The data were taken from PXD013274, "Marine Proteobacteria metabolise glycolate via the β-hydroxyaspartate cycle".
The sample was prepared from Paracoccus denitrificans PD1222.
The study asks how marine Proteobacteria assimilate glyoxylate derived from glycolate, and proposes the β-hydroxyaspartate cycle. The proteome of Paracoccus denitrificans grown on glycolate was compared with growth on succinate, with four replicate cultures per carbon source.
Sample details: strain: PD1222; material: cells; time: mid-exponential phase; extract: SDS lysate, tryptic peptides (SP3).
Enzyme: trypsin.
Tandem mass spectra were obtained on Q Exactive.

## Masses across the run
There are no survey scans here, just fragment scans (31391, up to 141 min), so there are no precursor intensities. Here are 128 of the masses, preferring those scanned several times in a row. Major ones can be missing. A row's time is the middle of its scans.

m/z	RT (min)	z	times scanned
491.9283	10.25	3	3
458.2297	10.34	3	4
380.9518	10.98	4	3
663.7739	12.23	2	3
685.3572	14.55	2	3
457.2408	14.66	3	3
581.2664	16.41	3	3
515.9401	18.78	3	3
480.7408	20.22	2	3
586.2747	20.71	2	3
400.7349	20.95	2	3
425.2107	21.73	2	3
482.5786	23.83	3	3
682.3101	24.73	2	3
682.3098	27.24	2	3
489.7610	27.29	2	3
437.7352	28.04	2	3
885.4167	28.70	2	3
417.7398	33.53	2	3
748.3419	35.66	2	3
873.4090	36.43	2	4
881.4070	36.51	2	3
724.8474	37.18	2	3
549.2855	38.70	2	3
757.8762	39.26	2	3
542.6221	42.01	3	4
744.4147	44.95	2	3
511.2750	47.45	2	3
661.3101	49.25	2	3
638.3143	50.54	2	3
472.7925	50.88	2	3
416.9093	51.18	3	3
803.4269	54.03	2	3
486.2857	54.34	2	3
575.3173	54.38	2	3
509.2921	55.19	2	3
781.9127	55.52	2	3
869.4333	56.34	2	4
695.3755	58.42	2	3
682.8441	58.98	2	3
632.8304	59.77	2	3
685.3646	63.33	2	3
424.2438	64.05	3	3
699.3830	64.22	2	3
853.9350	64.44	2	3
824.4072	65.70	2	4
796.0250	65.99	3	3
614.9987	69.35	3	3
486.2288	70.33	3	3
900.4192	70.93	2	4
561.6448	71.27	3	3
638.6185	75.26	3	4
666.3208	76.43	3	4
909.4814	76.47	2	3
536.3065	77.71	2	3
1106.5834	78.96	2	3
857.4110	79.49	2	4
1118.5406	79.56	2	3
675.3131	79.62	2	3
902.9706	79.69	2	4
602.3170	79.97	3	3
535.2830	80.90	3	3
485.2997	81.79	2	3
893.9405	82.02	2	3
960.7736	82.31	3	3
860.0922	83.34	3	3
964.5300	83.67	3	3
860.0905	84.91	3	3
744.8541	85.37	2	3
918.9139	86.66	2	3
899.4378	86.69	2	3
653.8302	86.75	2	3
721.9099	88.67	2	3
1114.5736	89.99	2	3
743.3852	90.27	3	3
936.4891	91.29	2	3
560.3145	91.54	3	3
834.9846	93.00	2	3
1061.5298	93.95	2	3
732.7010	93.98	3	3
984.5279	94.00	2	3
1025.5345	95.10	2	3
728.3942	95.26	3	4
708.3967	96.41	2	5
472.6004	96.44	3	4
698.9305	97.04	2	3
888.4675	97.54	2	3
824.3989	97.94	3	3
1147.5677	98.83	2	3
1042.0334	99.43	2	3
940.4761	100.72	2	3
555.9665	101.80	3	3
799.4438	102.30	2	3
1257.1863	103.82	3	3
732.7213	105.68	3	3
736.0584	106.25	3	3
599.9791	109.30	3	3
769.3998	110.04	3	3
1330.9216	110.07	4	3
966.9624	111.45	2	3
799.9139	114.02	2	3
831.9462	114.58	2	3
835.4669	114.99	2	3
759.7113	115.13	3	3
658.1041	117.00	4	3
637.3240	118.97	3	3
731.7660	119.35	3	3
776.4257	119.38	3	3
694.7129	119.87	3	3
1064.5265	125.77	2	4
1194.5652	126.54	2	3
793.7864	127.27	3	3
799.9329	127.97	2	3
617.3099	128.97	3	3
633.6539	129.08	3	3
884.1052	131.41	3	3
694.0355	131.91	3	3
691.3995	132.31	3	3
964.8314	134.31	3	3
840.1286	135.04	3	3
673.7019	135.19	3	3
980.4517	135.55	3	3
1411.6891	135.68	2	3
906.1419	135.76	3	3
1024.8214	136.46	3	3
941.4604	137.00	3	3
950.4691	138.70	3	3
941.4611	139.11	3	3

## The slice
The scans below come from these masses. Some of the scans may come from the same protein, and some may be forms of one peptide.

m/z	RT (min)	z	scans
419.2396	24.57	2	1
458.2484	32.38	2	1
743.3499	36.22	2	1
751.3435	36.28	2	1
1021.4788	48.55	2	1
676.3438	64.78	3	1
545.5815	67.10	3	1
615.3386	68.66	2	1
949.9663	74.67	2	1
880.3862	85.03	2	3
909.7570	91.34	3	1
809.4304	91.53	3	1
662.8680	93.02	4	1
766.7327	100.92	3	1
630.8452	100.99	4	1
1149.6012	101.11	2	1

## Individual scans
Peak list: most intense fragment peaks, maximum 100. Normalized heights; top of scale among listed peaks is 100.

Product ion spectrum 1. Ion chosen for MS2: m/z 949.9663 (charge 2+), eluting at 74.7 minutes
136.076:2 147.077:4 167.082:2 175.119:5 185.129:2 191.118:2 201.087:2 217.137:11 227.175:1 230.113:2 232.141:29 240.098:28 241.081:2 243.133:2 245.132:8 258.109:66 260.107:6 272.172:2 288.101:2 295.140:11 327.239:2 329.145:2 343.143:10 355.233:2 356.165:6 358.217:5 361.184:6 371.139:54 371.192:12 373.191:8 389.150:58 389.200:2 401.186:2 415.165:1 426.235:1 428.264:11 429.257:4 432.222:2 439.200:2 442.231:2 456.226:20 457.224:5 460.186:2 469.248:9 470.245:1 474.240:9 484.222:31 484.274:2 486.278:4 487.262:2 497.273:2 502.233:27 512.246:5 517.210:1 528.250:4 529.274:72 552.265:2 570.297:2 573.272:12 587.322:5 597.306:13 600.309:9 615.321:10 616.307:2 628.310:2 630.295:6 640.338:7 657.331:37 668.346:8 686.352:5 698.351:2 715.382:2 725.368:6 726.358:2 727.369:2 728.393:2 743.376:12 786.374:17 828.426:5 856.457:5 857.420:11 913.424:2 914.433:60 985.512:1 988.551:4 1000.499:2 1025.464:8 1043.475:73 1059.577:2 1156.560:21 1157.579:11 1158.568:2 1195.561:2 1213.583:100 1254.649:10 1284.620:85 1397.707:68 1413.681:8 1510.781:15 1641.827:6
Annotated peaks: y1 at 175.119, y2 at 232.141, y3 at 361.184, y4 at 432.222, y5 at 529.274, y6 at 600.309, y7 at 657.331, y8 at 786.374, y9 at 857.420, y10 at 914.433, y11 at 1043.475, y12 at 1156.560, y13 at 1213.583, y14 at 1284.620, y15 at 1397.707, y16 at 1510.781, y17 at 1641.827, b2 at 258.109, b3 at 389.150, b4 at 502.233, b5 at 615.321, b6 at 686.352, b7 at 743.376, b8 at 856.457, b9 at 985.512, y5-NH3 at 512.246, y11-H2O at 1025.464, y13-H2O at 1195.561, b2-H2O at 240.098, b2-NH3 at 241.081, b3-H2O at 371.139, b4-H2O at 484.222, b5-H2O at 597.306, b6-H2O at 668.346, b7-H2O at 725.368, a2 at 230.113, a4 at 474.240, a5 at 587.322, a7 at 715.382, int LA at 185.129, int AE at 201.087, int MI-CO at 217.137, int IL at 227.175, int IE at 243.133, int MI at 245.132, int QM at 260.107, int AEGA at 329.145, int ILAG at 355.233, int MIL at 358.217, int AGIE at 371.192, int QMI at 373.191, int QMIL at 486.278
Best hit: EQMILAGIEGAEGAPAEGR (prob. 0.99)

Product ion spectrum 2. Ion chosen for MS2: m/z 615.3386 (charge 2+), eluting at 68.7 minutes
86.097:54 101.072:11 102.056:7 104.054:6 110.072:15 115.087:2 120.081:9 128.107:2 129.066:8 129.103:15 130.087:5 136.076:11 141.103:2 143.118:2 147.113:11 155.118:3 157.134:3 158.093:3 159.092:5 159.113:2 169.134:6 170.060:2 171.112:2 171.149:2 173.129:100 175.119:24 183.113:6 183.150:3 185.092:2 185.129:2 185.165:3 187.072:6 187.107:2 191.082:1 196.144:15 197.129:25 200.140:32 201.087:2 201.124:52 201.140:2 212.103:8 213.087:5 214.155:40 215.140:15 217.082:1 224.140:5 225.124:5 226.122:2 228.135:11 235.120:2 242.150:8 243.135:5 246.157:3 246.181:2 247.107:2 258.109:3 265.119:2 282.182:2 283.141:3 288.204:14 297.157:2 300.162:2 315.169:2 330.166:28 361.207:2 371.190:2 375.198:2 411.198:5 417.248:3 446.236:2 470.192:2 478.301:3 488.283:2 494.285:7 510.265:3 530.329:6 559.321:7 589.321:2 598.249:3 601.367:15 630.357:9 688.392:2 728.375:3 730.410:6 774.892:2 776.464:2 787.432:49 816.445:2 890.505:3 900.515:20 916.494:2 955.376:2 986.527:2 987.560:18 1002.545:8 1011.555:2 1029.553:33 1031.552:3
Annotated peaks: y1 at 175.119, y2 at 288.204, y3 at 417.248, y4 at 530.329, y5 at 601.367, y6 at 730.410, y7 at 787.432, y8 at 900.515, y9 at 1029.553, b2 at 201.124, b3 at 330.166, y1-NH3 at 158.093, y9-H2O at 1011.555, b2-H2O at 183.113, a2 at 173.129, int IG-CO at 143.118, int AI-CO at 157.134, int IG at 171.112, int AI at 185.129, int GE at 187.072, int EA at 201.087, int EI-CO at 215.140, int EI-H2O at 225.124, int EI at 243.135, int GEA at 258.109, L/I immonium at 86.097, E immonium at 102.056
Best hit: TVEIGEAIEIR (prob. 0.99)
Looks chimeric with: EYVDEHEAMIAAIEAR/3 at m/z 616.29, with y2 at 246.157, y3 at 375.198, y4 at 488.283, y5 at 559.321, y6 at 630.357

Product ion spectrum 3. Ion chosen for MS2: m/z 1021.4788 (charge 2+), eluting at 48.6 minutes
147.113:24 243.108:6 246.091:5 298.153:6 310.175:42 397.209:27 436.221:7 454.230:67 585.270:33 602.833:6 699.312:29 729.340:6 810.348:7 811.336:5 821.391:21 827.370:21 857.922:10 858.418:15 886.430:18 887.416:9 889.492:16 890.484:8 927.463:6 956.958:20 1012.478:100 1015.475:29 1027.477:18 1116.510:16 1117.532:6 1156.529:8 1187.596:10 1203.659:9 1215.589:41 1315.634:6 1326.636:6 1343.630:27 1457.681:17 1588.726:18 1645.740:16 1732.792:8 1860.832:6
Annotated peaks: y1 at 147.113, y2 at 310.175, y3 at 397.209, y4 at 454.230, y5 at 585.270, y6 at 699.312, y7 at 827.370, y9 at 1027.477, y10 at 1156.529, y14(2+) at 821.391, y17(2+) at 956.958, b8 at 886.430, b9 at 1015.475, b10 at 1116.510, b11 at 1215.589, b12 at 1343.630, b13 at 1457.681, b13(2+) at 729.340, b14 at 1588.726, b15 at 1645.740, b16 at 1732.792, y4-H2O at 436.221, y7-NH3 at 810.348, b12-NH3 at 1326.636, a11 at 1187.596, prec-H2O(2+) at 1012.478, int QN at 243.108, int NM at 246.091
Best hit: EGVDRETVETVQNMGSYK (prob. 0.99)

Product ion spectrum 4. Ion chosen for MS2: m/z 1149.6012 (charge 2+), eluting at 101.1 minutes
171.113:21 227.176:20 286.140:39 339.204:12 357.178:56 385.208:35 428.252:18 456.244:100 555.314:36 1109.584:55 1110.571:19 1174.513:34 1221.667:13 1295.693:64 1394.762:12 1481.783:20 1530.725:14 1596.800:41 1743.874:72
Annotated peaks: y10 at 1109.584, y12 at 1295.693, y13 at 1394.762, y14 at 1481.783, y15 at 1596.800, y16 at 1743.874, b2 at 171.113, b4 at 385.208, b5 at 456.244, b6 at 555.314, a5 at 428.252, int AVD at 286.140, int AVDA at 357.178
Best hit: VAVDAVFDSVSVGTTFKDELAK (prob. 0.90)

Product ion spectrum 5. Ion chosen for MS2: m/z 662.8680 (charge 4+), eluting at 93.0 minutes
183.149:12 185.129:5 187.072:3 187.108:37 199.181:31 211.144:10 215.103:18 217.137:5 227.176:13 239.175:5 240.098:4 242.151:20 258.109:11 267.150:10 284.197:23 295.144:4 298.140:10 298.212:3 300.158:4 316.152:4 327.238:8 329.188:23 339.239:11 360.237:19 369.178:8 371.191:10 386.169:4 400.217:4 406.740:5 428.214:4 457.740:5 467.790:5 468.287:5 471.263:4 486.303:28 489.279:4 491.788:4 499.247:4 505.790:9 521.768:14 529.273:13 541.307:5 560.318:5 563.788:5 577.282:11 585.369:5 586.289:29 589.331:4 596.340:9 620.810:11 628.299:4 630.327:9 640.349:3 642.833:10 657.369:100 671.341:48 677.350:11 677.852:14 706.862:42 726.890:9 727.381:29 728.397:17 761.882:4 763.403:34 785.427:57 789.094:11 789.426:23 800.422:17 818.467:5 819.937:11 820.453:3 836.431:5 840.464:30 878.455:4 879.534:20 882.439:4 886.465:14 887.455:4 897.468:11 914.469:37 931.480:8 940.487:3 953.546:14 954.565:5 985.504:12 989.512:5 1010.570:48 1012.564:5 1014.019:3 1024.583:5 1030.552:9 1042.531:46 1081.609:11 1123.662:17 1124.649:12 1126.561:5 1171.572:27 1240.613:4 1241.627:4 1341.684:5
Annotated peaks: y3 at 360.237, y4 at 489.279, y5 at 560.318, y6 at 657.369, y6(2+) at 329.188, y7 at 728.397, y8 at 785.427, y9 at 914.469, y9(2+) at 457.740, y10 at 985.504, y11 at 1042.531, y11(2+) at 521.768, y12 at 1171.572, y12(2+) at 586.289, y13(2+) at 642.833, y14 at 1341.684, y14(2+) at 671.341, y15(2+) at 706.862, y16(2+) at 763.403, y17(2+) at 819.937, y20(2+) at 1014.019, y23(3+) at 789.094, b3 at 284.197, b8 at 879.534, b9 at 1010.570, b9(2+) at 505.790, b10 at 1123.662, y4-H2O at 471.263, y6-NH3 at 640.349, y12-H2O(2+) at 577.282, y19-H2O(2+) at 940.487, int IP-CO at 183.149, int LA at 185.129, int EG at 187.072, int IL-CO at 199.181, int IP at 211.144, int IL at 227.176, int EQ-H2O at 240.098, int LAG at 242.151, int EQ at 258.109, int PAE at 298.140, int ILA at 298.212, int GIE at 300.158, int PLK at 339.239, int APAE at 369.178, int AGIE at 371.191, int PLKEQ at 596.340, int PLKEQM at 727.381, y23(3+) isotope at 789.426
Best hit: LGIPLKEQMILAGIEGAEGAPAEGRK (prob. 0.99)
Looks chimeric with: DVTAFVLGGHGDTMVPLTR/3 at m/z 662.67, with b2 at 215.103, b3 at 316.152, y4 at 486.303, y5 at 585.369, y9 at 989.512, y12 at 1240.613

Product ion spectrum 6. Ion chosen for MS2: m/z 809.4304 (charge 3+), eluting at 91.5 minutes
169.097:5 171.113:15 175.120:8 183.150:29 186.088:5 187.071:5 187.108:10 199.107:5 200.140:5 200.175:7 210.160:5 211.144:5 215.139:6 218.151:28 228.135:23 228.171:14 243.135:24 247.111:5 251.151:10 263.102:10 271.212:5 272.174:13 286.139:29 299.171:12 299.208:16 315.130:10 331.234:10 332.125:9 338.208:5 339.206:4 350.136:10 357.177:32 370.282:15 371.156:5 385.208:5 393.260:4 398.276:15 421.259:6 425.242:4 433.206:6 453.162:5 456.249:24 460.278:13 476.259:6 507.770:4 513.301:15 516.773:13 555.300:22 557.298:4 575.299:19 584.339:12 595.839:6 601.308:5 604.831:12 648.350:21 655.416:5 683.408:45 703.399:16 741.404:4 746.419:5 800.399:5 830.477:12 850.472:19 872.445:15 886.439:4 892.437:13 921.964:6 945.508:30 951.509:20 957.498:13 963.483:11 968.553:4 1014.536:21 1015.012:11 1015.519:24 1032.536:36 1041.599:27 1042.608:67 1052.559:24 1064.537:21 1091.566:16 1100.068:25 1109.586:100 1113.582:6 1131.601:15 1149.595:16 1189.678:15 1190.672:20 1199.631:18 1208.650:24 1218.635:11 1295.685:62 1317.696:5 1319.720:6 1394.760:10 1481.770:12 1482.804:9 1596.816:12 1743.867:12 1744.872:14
Against scan 4, this peptide measures about 128.08 Da heavier. The peaks in common include scan 4's y10, y12, y13, y14, y15 and y16. Moved by the same mass: that scan's b4 to 513.301 (b5 here), b5 to 584.339 (b6 here), b6 to 683.408 (b7 here).
Annotated peaks: y2 at 218.151, y3 at 331.234, y4 at 460.278, y5 at 575.299, y6 at 703.399, y7 at 850.472, y8 at 951.509, y8(2+) at 476.259, y9 at 1052.559, y10 at 1109.586, y10(2+) at 555.300, y11 at 1208.650, y11(2+) at 604.831, y12 at 1295.685, y12(2+) at 648.350, y13 at 1394.760, y14 at 1481.770, y14(2+) at 741.404, y15 at 1596.816, y16 at 1743.867, y16(2+) at 872.445, y17(2+) at 921.964, y18(2+) at 957.498, y19(2+) at 1015.012, y20(2+) at 1064.537, y21(2+) at 1100.068, y22(2+) at 1149.595, b2 at 228.171, b3 at 299.208, b4 at 398.276, b5 at 513.301, b6 at 584.339, b7 at 683.408, b8 at 830.477, b9 at 945.508, b10 at 1032.536, b10(2+) at 516.773, b11 at 1131.601, b12 at 1218.635, b13 at 1317.696, y2-H2O at 200.140, y5-H2O at 557.298, y10-H2O at 1091.566, b2-H2O at 210.160, b2-NH3 at 211.144, b10-H2O at 1014.536, b10-NH3 at 1015.519, b10-H2O(2+) at 507.770, b11-H2O at 1113.582, b12-NH3(2+) at 601.308, a2 at 200.175, a3 at 271.212, a4 at 370.282, a7 at 655.416, int SV-H2O at 169.097, int VA at 171.113, int DA at 187.071, int SV at 187.108, int EL-CO at 215.139, int EL at 243.135, int FD at 263.102, int AVD at 286.139, int FDS-H2O at 332.125, int FDS at 350.136, int AVDA at 357.177, int VAVD at 385.208, int DAVF at 433.206, y16 isotope at 1744.872
Best hit: KVAVDAVFDSVSVGTTFKDELAK (prob. 0.99)

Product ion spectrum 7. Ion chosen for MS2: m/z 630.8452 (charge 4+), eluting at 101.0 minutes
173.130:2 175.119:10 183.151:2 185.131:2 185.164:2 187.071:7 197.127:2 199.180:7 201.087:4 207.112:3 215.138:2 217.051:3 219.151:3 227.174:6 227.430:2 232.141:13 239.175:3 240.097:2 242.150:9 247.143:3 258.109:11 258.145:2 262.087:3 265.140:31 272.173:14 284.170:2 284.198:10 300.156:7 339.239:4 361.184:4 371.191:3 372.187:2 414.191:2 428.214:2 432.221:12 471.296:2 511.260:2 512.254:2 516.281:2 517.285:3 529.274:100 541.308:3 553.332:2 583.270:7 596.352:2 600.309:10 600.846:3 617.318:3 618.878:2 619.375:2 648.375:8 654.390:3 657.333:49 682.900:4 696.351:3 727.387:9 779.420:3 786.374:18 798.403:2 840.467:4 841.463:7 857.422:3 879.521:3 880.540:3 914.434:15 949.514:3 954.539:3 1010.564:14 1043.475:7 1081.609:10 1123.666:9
Compared with scan 5, the neutral mass is about 128.09 Da lighter. Recurring here: scan 5's b3, b8, b9 and b10. Moved by the same mass, divided by the ion's charge: scan 5's y3 to 232.141 (y2 here), y4 to 361.184 (y3 here), y5 to 432.221 (y4 here), y6 to 529.274 (y5 here), y6(2+) to 265.140 (y5(2+) here).
Annotated peaks: y1 at 175.119, y2 at 232.141, y3 at 361.184, y4 at 432.221, y5 at 529.274, y5(2+) at 265.140, y6 at 600.309, y7 at 657.333, y8 at 786.374, y9 at 857.422, y10 at 914.434, y11 at 1043.475, b3 at 284.198, b8 at 879.521, b9 at 1010.564, b10 at 1123.666, b11(2+) at 618.878, b12(2+) at 654.390, b13(2+) at 682.900, y5-H2O at 511.260, y5-NH3 at 512.254, b10-H2O(2+) at 553.332, int LA at 185.131, int EG at 187.071, int IL-CO at 199.180, int AE at 201.087, int IL at 227.174, int EQ-H2O at 240.097, int LAG at 242.150, int EQ at 258.109, int KE at 258.145, int GIE at 300.156, int PLK at 339.239, int AGIE at 371.191, int PLKEQM at 727.387, b11(2+) isotope at 619.375
Best hit: LGIPLKEQMILAGIEGAEGAPAEGR (prob. 0.99)

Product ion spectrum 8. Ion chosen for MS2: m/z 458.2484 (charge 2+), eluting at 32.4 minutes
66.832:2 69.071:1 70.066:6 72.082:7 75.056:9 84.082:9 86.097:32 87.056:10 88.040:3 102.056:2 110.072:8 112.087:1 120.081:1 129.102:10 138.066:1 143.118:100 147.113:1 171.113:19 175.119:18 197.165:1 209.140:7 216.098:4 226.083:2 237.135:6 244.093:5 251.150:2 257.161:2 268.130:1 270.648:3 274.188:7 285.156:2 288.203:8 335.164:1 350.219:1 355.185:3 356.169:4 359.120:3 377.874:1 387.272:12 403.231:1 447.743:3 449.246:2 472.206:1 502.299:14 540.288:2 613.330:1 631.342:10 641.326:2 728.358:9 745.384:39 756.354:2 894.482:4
Annotated peaks: y1 at 175.119, y2 at 274.188, y3 at 387.272, y4 at 502.299, y5 at 631.342, y6 at 745.384, b2 at 171.113, b3 at 285.156, y5-H2O at 613.330, y6-NH3 at 728.358, b3-NH3 at 268.130, a2 at 143.118, a3 at 257.161, prec-H2O(2+) at 449.246, int NE-CO at 216.098, int NE-H2O at 226.083, int NE at 244.093, int NED at 359.120, int INED at 472.206, V immonium at 72.082, L/I immonium at 86.097, N immonium at 87.056, D immonium at 88.040, E immonium at 102.056, R-NH3 immonium at 112.087
Best hit: GINEDIVR (prob. 0.99)

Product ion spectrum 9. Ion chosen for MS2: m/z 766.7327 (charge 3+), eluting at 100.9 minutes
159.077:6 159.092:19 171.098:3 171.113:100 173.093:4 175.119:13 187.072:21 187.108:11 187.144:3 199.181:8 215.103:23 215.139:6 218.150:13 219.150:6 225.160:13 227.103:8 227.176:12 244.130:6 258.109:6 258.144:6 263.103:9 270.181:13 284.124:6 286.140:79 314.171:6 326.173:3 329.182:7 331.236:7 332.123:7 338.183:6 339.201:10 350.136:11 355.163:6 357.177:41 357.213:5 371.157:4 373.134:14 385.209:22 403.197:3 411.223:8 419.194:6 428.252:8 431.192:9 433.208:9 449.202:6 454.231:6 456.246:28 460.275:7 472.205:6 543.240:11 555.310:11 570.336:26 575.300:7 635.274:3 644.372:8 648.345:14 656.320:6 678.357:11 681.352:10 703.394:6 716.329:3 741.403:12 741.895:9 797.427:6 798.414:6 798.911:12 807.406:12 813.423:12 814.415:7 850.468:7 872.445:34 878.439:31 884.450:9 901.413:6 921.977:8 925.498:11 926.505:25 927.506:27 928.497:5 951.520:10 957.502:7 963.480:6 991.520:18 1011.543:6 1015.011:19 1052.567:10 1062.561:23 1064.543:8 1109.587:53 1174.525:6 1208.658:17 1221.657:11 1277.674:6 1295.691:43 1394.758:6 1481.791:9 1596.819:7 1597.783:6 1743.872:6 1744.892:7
Same neutral mass as scan 4, at another charge and at about the same time. Shared peaks include that scan's b5, b6, y10, y12, y13, y14, y15 and y16.
Annotated peaks: y2 at 218.150, y3 at 331.236, y4 at 460.275, y5 at 575.300, y6 at 703.394, y7 at 850.468, y8 at 951.520, y9 at 1052.567, y10 at 1109.587, y11 at 1208.658, y12 at 1295.691, y12(2+) at 648.345, y13 at 1394.758, y14 at 1481.791, y14(2+) at 741.403, y15 at 1596.819, y15(2+) at 798.911, y16 at 1743.872, y16(2+) at 872.445, y17(2+) at 921.977, y18(2+) at 957.502, y19(2+) at 1015.011, y20(2+) at 1064.543, b2 at 171.113, b3 at 270.181, b4 at 385.209, b5 at 456.246, b6 at 555.310, y12-H2O at 1277.674, a4 at 357.213, a5 at 428.252, int SVG at 244.130, int VGT at 258.144, int AVD at 286.140, int ELA at 314.171, int FDS-H2O at 332.123, int FDS at 350.136, int AVDA at 357.177, int DAVF at 433.208, int VFDS at 449.202
Best hit: VAVDAVFDSVSVGTTFKDELAK (prob. 0.99)

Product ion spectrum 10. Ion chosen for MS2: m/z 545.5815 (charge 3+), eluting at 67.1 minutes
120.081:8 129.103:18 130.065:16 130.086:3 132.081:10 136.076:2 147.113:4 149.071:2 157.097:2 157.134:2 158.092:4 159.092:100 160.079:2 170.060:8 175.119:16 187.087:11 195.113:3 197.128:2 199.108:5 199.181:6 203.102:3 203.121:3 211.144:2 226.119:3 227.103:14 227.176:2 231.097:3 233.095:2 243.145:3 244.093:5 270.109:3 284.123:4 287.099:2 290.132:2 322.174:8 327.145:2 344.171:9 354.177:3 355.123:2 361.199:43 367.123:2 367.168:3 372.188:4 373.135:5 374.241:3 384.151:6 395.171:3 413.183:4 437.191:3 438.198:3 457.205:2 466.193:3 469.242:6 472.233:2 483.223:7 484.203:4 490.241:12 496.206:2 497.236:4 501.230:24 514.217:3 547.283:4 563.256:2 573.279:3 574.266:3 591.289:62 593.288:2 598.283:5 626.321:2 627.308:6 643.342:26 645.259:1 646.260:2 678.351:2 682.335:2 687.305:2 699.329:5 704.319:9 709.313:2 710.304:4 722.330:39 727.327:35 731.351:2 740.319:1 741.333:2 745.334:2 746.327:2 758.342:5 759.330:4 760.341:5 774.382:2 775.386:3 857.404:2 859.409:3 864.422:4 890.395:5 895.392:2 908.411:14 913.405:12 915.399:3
Annotated peaks: y1 at 175.119, y2 at 361.199, y3 at 490.241, y4 at 591.289, y5 at 722.330, y6 at 908.411, b2 at 243.145, b3 at 372.188, b4 at 501.230, b5 at 598.283, b6 at 727.327, b7 at 913.405, b7(2+) at 457.205, y1-NH3 at 158.092, y2-NH3 at 344.171, y3-H2O at 472.233, y4-H2O at 573.279, y4-NH3 at 574.266, y5-H2O at 704.319, y6-H2O at 890.395, b2-NH3 at 226.119, b3-H2O at 354.177, b4-H2O at 483.223, b4-NH3 at 484.203, b6-H2O at 709.313, b6-NH3 at 710.304, b7-H2O at 895.392, b8-NH3(2+) at 514.217, a6 at 699.329, int EP-CO at 199.108, int TE-CO at 203.102, int EP at 227.103, int TE at 231.097, int MT at 233.095, int NE at 244.093, int NEE-H2O at 355.123, int NEE at 373.135, int PEW-H2O at 395.171, int PEW at 413.183, W immonium at 159.092
Best hit: KNEEPEWMTEWR (prob. 0.99)
Looks chimeric with: LPEGTEMVMPGDNLK/3 at m/z 544.27, with y1 at 147.113, b2 at 211.144, y3 at 374.241, y6 at 643.342, b7 at 758.342, y7 at 774.382, b8 at 857.404

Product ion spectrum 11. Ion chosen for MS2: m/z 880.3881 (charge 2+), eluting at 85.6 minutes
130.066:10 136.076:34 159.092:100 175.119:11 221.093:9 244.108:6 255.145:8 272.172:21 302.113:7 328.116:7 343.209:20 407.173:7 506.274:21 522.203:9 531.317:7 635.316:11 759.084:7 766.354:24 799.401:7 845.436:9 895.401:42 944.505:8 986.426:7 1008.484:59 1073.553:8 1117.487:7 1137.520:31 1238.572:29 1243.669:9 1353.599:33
Annotated peaks: y1 at 175.119, y2 at 272.172, y3 at 343.209, y4 at 506.274, y5 at 635.316, y6 at 766.354, y7 at 895.401, y8 at 1008.484, y9 at 1137.520, y10 at 1238.572, y11 at 1353.599, b2 at 221.093, b3 at 407.173, b4 at 522.203, y2-NH3 at 255.145, int GW at 244.108, int WD at 302.113, Y immonium at 136.076, W immonium at 159.092
Best hit: YGWDTEIEMEYAPR (prob. 0.99)

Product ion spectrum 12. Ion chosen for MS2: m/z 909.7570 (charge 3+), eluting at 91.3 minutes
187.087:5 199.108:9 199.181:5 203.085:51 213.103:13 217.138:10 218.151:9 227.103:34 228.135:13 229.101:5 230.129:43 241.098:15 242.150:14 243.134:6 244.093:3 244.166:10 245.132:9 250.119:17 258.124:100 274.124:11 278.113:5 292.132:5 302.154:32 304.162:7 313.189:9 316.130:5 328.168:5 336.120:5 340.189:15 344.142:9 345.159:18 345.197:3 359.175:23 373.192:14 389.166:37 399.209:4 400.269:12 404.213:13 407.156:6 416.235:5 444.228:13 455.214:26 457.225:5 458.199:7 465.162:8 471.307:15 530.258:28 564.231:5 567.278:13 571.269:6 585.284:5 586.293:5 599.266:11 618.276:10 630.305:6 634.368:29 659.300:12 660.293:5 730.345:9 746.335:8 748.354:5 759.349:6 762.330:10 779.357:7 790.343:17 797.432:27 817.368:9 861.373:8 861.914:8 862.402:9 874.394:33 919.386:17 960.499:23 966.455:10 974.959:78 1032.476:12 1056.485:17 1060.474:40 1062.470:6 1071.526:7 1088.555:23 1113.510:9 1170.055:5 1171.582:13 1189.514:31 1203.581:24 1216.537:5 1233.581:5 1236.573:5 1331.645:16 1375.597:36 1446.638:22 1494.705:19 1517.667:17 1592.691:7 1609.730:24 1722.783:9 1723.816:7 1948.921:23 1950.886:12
Annotated peaks: y2 at 244.166, y3 at 400.269, y4 at 471.307, y5 at 634.368, y6 at 797.432, y7 at 960.499, y8 at 1088.555, y9 at 1203.581, y10 at 1331.645, y11 at 1494.705, y12 at 1609.730, y13(2+) at 861.914, y15 at 1948.921, y15(2+) at 974.959, y16(2+) at 1056.485, y17(2+) at 1113.510, y18(2+) at 1170.055, b2 at 258.124, b3 at 389.166, b6 at 779.357, y8-NH3 at 1071.526, y12-NH3 at 1592.691, y15-NH3(2+) at 966.455, b5-NH3 at 599.266, b6-NH3 at 762.330, b10-NH3 at 1216.537, a2 at 230.129, int PE-CO at 199.108, int AM at 203.085, int ML-CO at 217.138, int PE at 227.103, int LN at 228.135, int EI at 243.134, int QD at 244.093, int ML at 245.132, int NY-CO at 250.119, int NY at 278.113, int YQ at 292.132, int PEI at 340.189, int MLN at 359.175, int DYQ at 407.156, int PEID at 455.214, int PEIDY at 618.276, int PEIDYQ at 746.335
Best hit: WAMLNYPEIDYQDQYYYARPK (prob. 0.99)

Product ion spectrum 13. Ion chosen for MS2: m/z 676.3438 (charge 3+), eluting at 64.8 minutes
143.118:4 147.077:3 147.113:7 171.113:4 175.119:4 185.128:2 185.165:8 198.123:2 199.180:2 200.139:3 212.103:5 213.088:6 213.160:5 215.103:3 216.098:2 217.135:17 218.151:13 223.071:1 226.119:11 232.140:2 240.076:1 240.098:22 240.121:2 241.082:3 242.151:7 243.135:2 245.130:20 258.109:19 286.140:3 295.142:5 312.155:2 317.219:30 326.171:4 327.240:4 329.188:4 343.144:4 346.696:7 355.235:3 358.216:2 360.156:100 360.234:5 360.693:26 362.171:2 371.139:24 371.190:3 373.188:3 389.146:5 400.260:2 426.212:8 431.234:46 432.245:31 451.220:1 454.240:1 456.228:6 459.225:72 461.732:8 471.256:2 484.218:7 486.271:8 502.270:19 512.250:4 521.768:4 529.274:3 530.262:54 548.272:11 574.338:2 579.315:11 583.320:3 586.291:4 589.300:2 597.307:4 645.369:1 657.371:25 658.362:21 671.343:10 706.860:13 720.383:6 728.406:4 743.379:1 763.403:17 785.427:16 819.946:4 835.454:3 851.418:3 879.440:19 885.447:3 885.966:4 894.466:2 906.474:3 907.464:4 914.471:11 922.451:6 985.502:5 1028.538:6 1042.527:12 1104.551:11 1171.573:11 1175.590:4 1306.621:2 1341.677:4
Relative to scan 1, this peptide measures about 128.09 Da heavier. The peaks in common include scan 1's b2, b3, b7 and b9. Shifted by that mass: that scan's y2 to 360.234 (y3 here), y5 to 657.371 (y6 here), y6 to 728.406 (y7 here), y7 to 785.427 (y8 here), y8 to 914.471 (y9 here).
Annotated peaks: y1 at 147.113, y3 at 360.234, y6 at 657.371, y6(2+) at 329.188, y7 at 728.406, y8 at 785.427, y9 at 914.471, y11(2+) at 521.768, y12 at 1171.573, y12(2+) at 586.291, y14 at 1341.677, y14(2+) at 671.343, y15(2+) at 706.860, y16(2+) at 763.403, y17(2+) at 819.946, b2 at 258.109, b3 at 389.146, b7 at 743.379, b9 at 985.502, b10 at 1042.527, b2-H2O at 240.098, b2-NH3 at 241.082, b3-H2O at 371.139, b4-H2O at 484.218, b5-H2O at 597.307, int GAP at 226.119, int LAG at 242.151, int ILAG at 355.235, int MIL at 358.216, int AGIE at 371.190, int QMI at 373.188
Best hit: EQMILAGIEGAEGAPAEGRK (prob. 0.99)

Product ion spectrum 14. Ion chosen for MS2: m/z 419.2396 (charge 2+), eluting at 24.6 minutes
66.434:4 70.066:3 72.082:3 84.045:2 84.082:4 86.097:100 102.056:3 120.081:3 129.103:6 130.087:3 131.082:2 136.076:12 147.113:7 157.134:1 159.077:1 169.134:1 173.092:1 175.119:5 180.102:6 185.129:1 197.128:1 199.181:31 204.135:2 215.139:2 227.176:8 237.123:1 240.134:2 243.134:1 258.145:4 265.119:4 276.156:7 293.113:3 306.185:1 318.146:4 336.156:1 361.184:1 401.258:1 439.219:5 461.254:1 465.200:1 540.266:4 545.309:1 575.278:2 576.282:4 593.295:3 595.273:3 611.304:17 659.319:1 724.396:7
Annotated peaks: y1 at 147.113, y2 at 276.156, y3 at 439.219, y4 at 540.266, y5 at 611.304, b2 at 227.176, y1-H2O at 129.103, y1-NH3 at 130.087, y2-H2O at 258.145, y5-H2O at 593.295, a2 at 199.181, int LA-CO at 157.134, int AT at 173.092, int LA at 185.129, int TY-CO at 237.123, int TY at 265.119, int YE at 293.113, int ATY-H2O at 318.146, int ATY at 336.156, int ATYE at 465.200, E-H2O immonium at 84.045, K-NH3 immonium at 84.082, L/I immonium at 86.097, E immonium at 102.056, Y immonium at 136.076
Best hit: LLATYEK (prob. 0.99)

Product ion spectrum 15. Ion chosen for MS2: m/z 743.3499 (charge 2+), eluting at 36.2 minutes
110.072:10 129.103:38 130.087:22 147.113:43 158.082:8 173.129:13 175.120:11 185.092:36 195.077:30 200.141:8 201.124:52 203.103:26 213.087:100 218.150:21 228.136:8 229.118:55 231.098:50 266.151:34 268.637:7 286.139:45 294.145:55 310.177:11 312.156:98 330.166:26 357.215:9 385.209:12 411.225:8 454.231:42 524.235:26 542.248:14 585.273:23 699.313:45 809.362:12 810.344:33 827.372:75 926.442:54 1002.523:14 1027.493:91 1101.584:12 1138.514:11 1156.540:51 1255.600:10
Against scan 3, the neutral mass is about 556.26 Da lighter. Recurring here: scan 3's y1, y2, y4, y5, y6, y7, y9 and y10. Shifted by that mass: scan 3's b8 to 330.166 (b3 here).
Annotated peaks: y1 at 147.113, y2 at 310.177, y4 at 454.231, y5 at 585.273, y6 at 699.313, y7 at 827.372, y8 at 926.442, y9 at 1027.493, y10 at 1156.540, y11 at 1255.600, b2 at 231.098, b3 at 330.166, y1-H2O at 129.103, y1-NH3 at 130.087, y7-H2O at 809.362, y7-NH3 at 810.344, y10-H2O at 1138.514, b2-H2O at 213.087, b3-H2O at 312.156, b5-H2O at 542.248, a2 at 203.103, int TV-CO at 173.129, int VQ-CO at 200.141, int TV at 201.124, int VQ at 228.136, int VE at 229.118
Best hit: ETVETVQNMGSYK (prob. 0.99)

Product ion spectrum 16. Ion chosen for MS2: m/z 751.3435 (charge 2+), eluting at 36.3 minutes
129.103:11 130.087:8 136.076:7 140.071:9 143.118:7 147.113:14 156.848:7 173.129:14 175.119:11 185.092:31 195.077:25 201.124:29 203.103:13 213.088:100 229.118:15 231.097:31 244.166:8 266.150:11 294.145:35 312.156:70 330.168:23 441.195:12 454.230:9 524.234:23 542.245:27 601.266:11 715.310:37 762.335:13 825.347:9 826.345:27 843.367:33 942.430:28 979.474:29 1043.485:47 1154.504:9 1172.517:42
Compared with scan 15, this peptide measures about 15.99 Da heavier. Recurring here: scan 15's b2, b3, y1 and y4. Moved by the same mass: that scan's y5 to 601.266, y6 to 715.310, y7 to 843.367, y8 to 942.430, y9 to 1043.485.
Annotated peaks: y1 at 147.113, y4 at 454.230, y5 at 601.266, y6 at 715.310, y7 at 843.367, y8 at 942.430, y9 at 1043.485, y10 at 1172.517, b2 at 231.097, b3 at 330.168, y1-H2O at 129.103, y1-NH3 at 130.087, y7-H2O at 825.347, y7-NH3 at 826.345, y10-H2O at 1154.504, b2-H2O at 213.088, b3-H2O at 312.156, b4-H2O at 441.195, b5-H2O at 542.245, a2 at 203.103, int TV-CO at 173.129, int TV at 201.124, int VE at 229.118, Y immonium at 136.076
Best hit: ETVETVQNM[+15.9949]GSYK (prob. 0.99)

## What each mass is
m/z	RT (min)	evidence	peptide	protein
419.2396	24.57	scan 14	LLATYEK	Iron-regulated ABC transporter membrane component SufB (A1B936)
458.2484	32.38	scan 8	GINEDIVR	Iron-regulated ABC transporter membrane component SufB (A1B936)
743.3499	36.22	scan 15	ETVETVQNMGSYK	Iron-regulated ABC transporter membrane component SufB (A1B936)
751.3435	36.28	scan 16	ETVETVQNM[+15.9949]GSYK	Iron-regulated ABC transporter membrane component SufB (A1B936)
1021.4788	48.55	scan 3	EGVDRETVETVQNMGSYK	Iron-regulated ABC transporter membrane component SufB (A1B936)
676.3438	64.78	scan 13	EQMILAGIEGAEGAPAEGRK	Iron-regulated ABC transporter membrane component SufB (A1B936)
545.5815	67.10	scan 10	KNEEPEWMTEWR	Iron-regulated ABC transporter membrane component SufB (A1B936)
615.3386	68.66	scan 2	TVEIGEAIEIR	Iron-regulated ABC transporter membrane component SufB (A1B936)
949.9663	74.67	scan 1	EQMILAGIEGAEGAPAEGR	Iron-regulated ABC transporter membrane component SufB (A1B936)
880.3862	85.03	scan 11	YGWDTEIEMEYAPR	Iron-regulated ABC transporter membrane component SufB (A1B936)
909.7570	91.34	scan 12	WAMLNYPEIDYQDQYYYARPK	Iron-regulated ABC transporter membrane component SufB (A1B936)
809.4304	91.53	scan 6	KVAVDAVFDSVSVGTTFKDELAK	Iron-regulated ABC transporter membrane component SufB (A1B936)
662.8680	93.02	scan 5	LGIPLKEQMILAGIEGAEGAPAEGRK	Iron-regulated ABC transporter membrane component SufB (A1B936)
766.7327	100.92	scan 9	VAVDAVFDSVSVGTTFKDELAK	Iron-regulated ABC transporter membrane component SufB (A1B936)
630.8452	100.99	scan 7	LGIPLKEQMILAGIEGAEGAPAEGR	Iron-regulated ABC transporter membrane component SufB (A1B936)
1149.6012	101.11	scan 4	VAVDAVFDSVSVGTTFKDELAK	Iron-regulated ABC transporter membrane component SufB (A1B936)

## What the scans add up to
- Scans 1, 2, 3, 4, 5, 6, 7, 8, 9, 10, 11, 12, 13, 14, 15 and 16: 14 peptides of Iron-regulated ABC transporter membrane component SufB (Pden_3964, A1B936). These scans cover residues 2-52, 57-68, 83-103 and 119-173 of its 508 residues.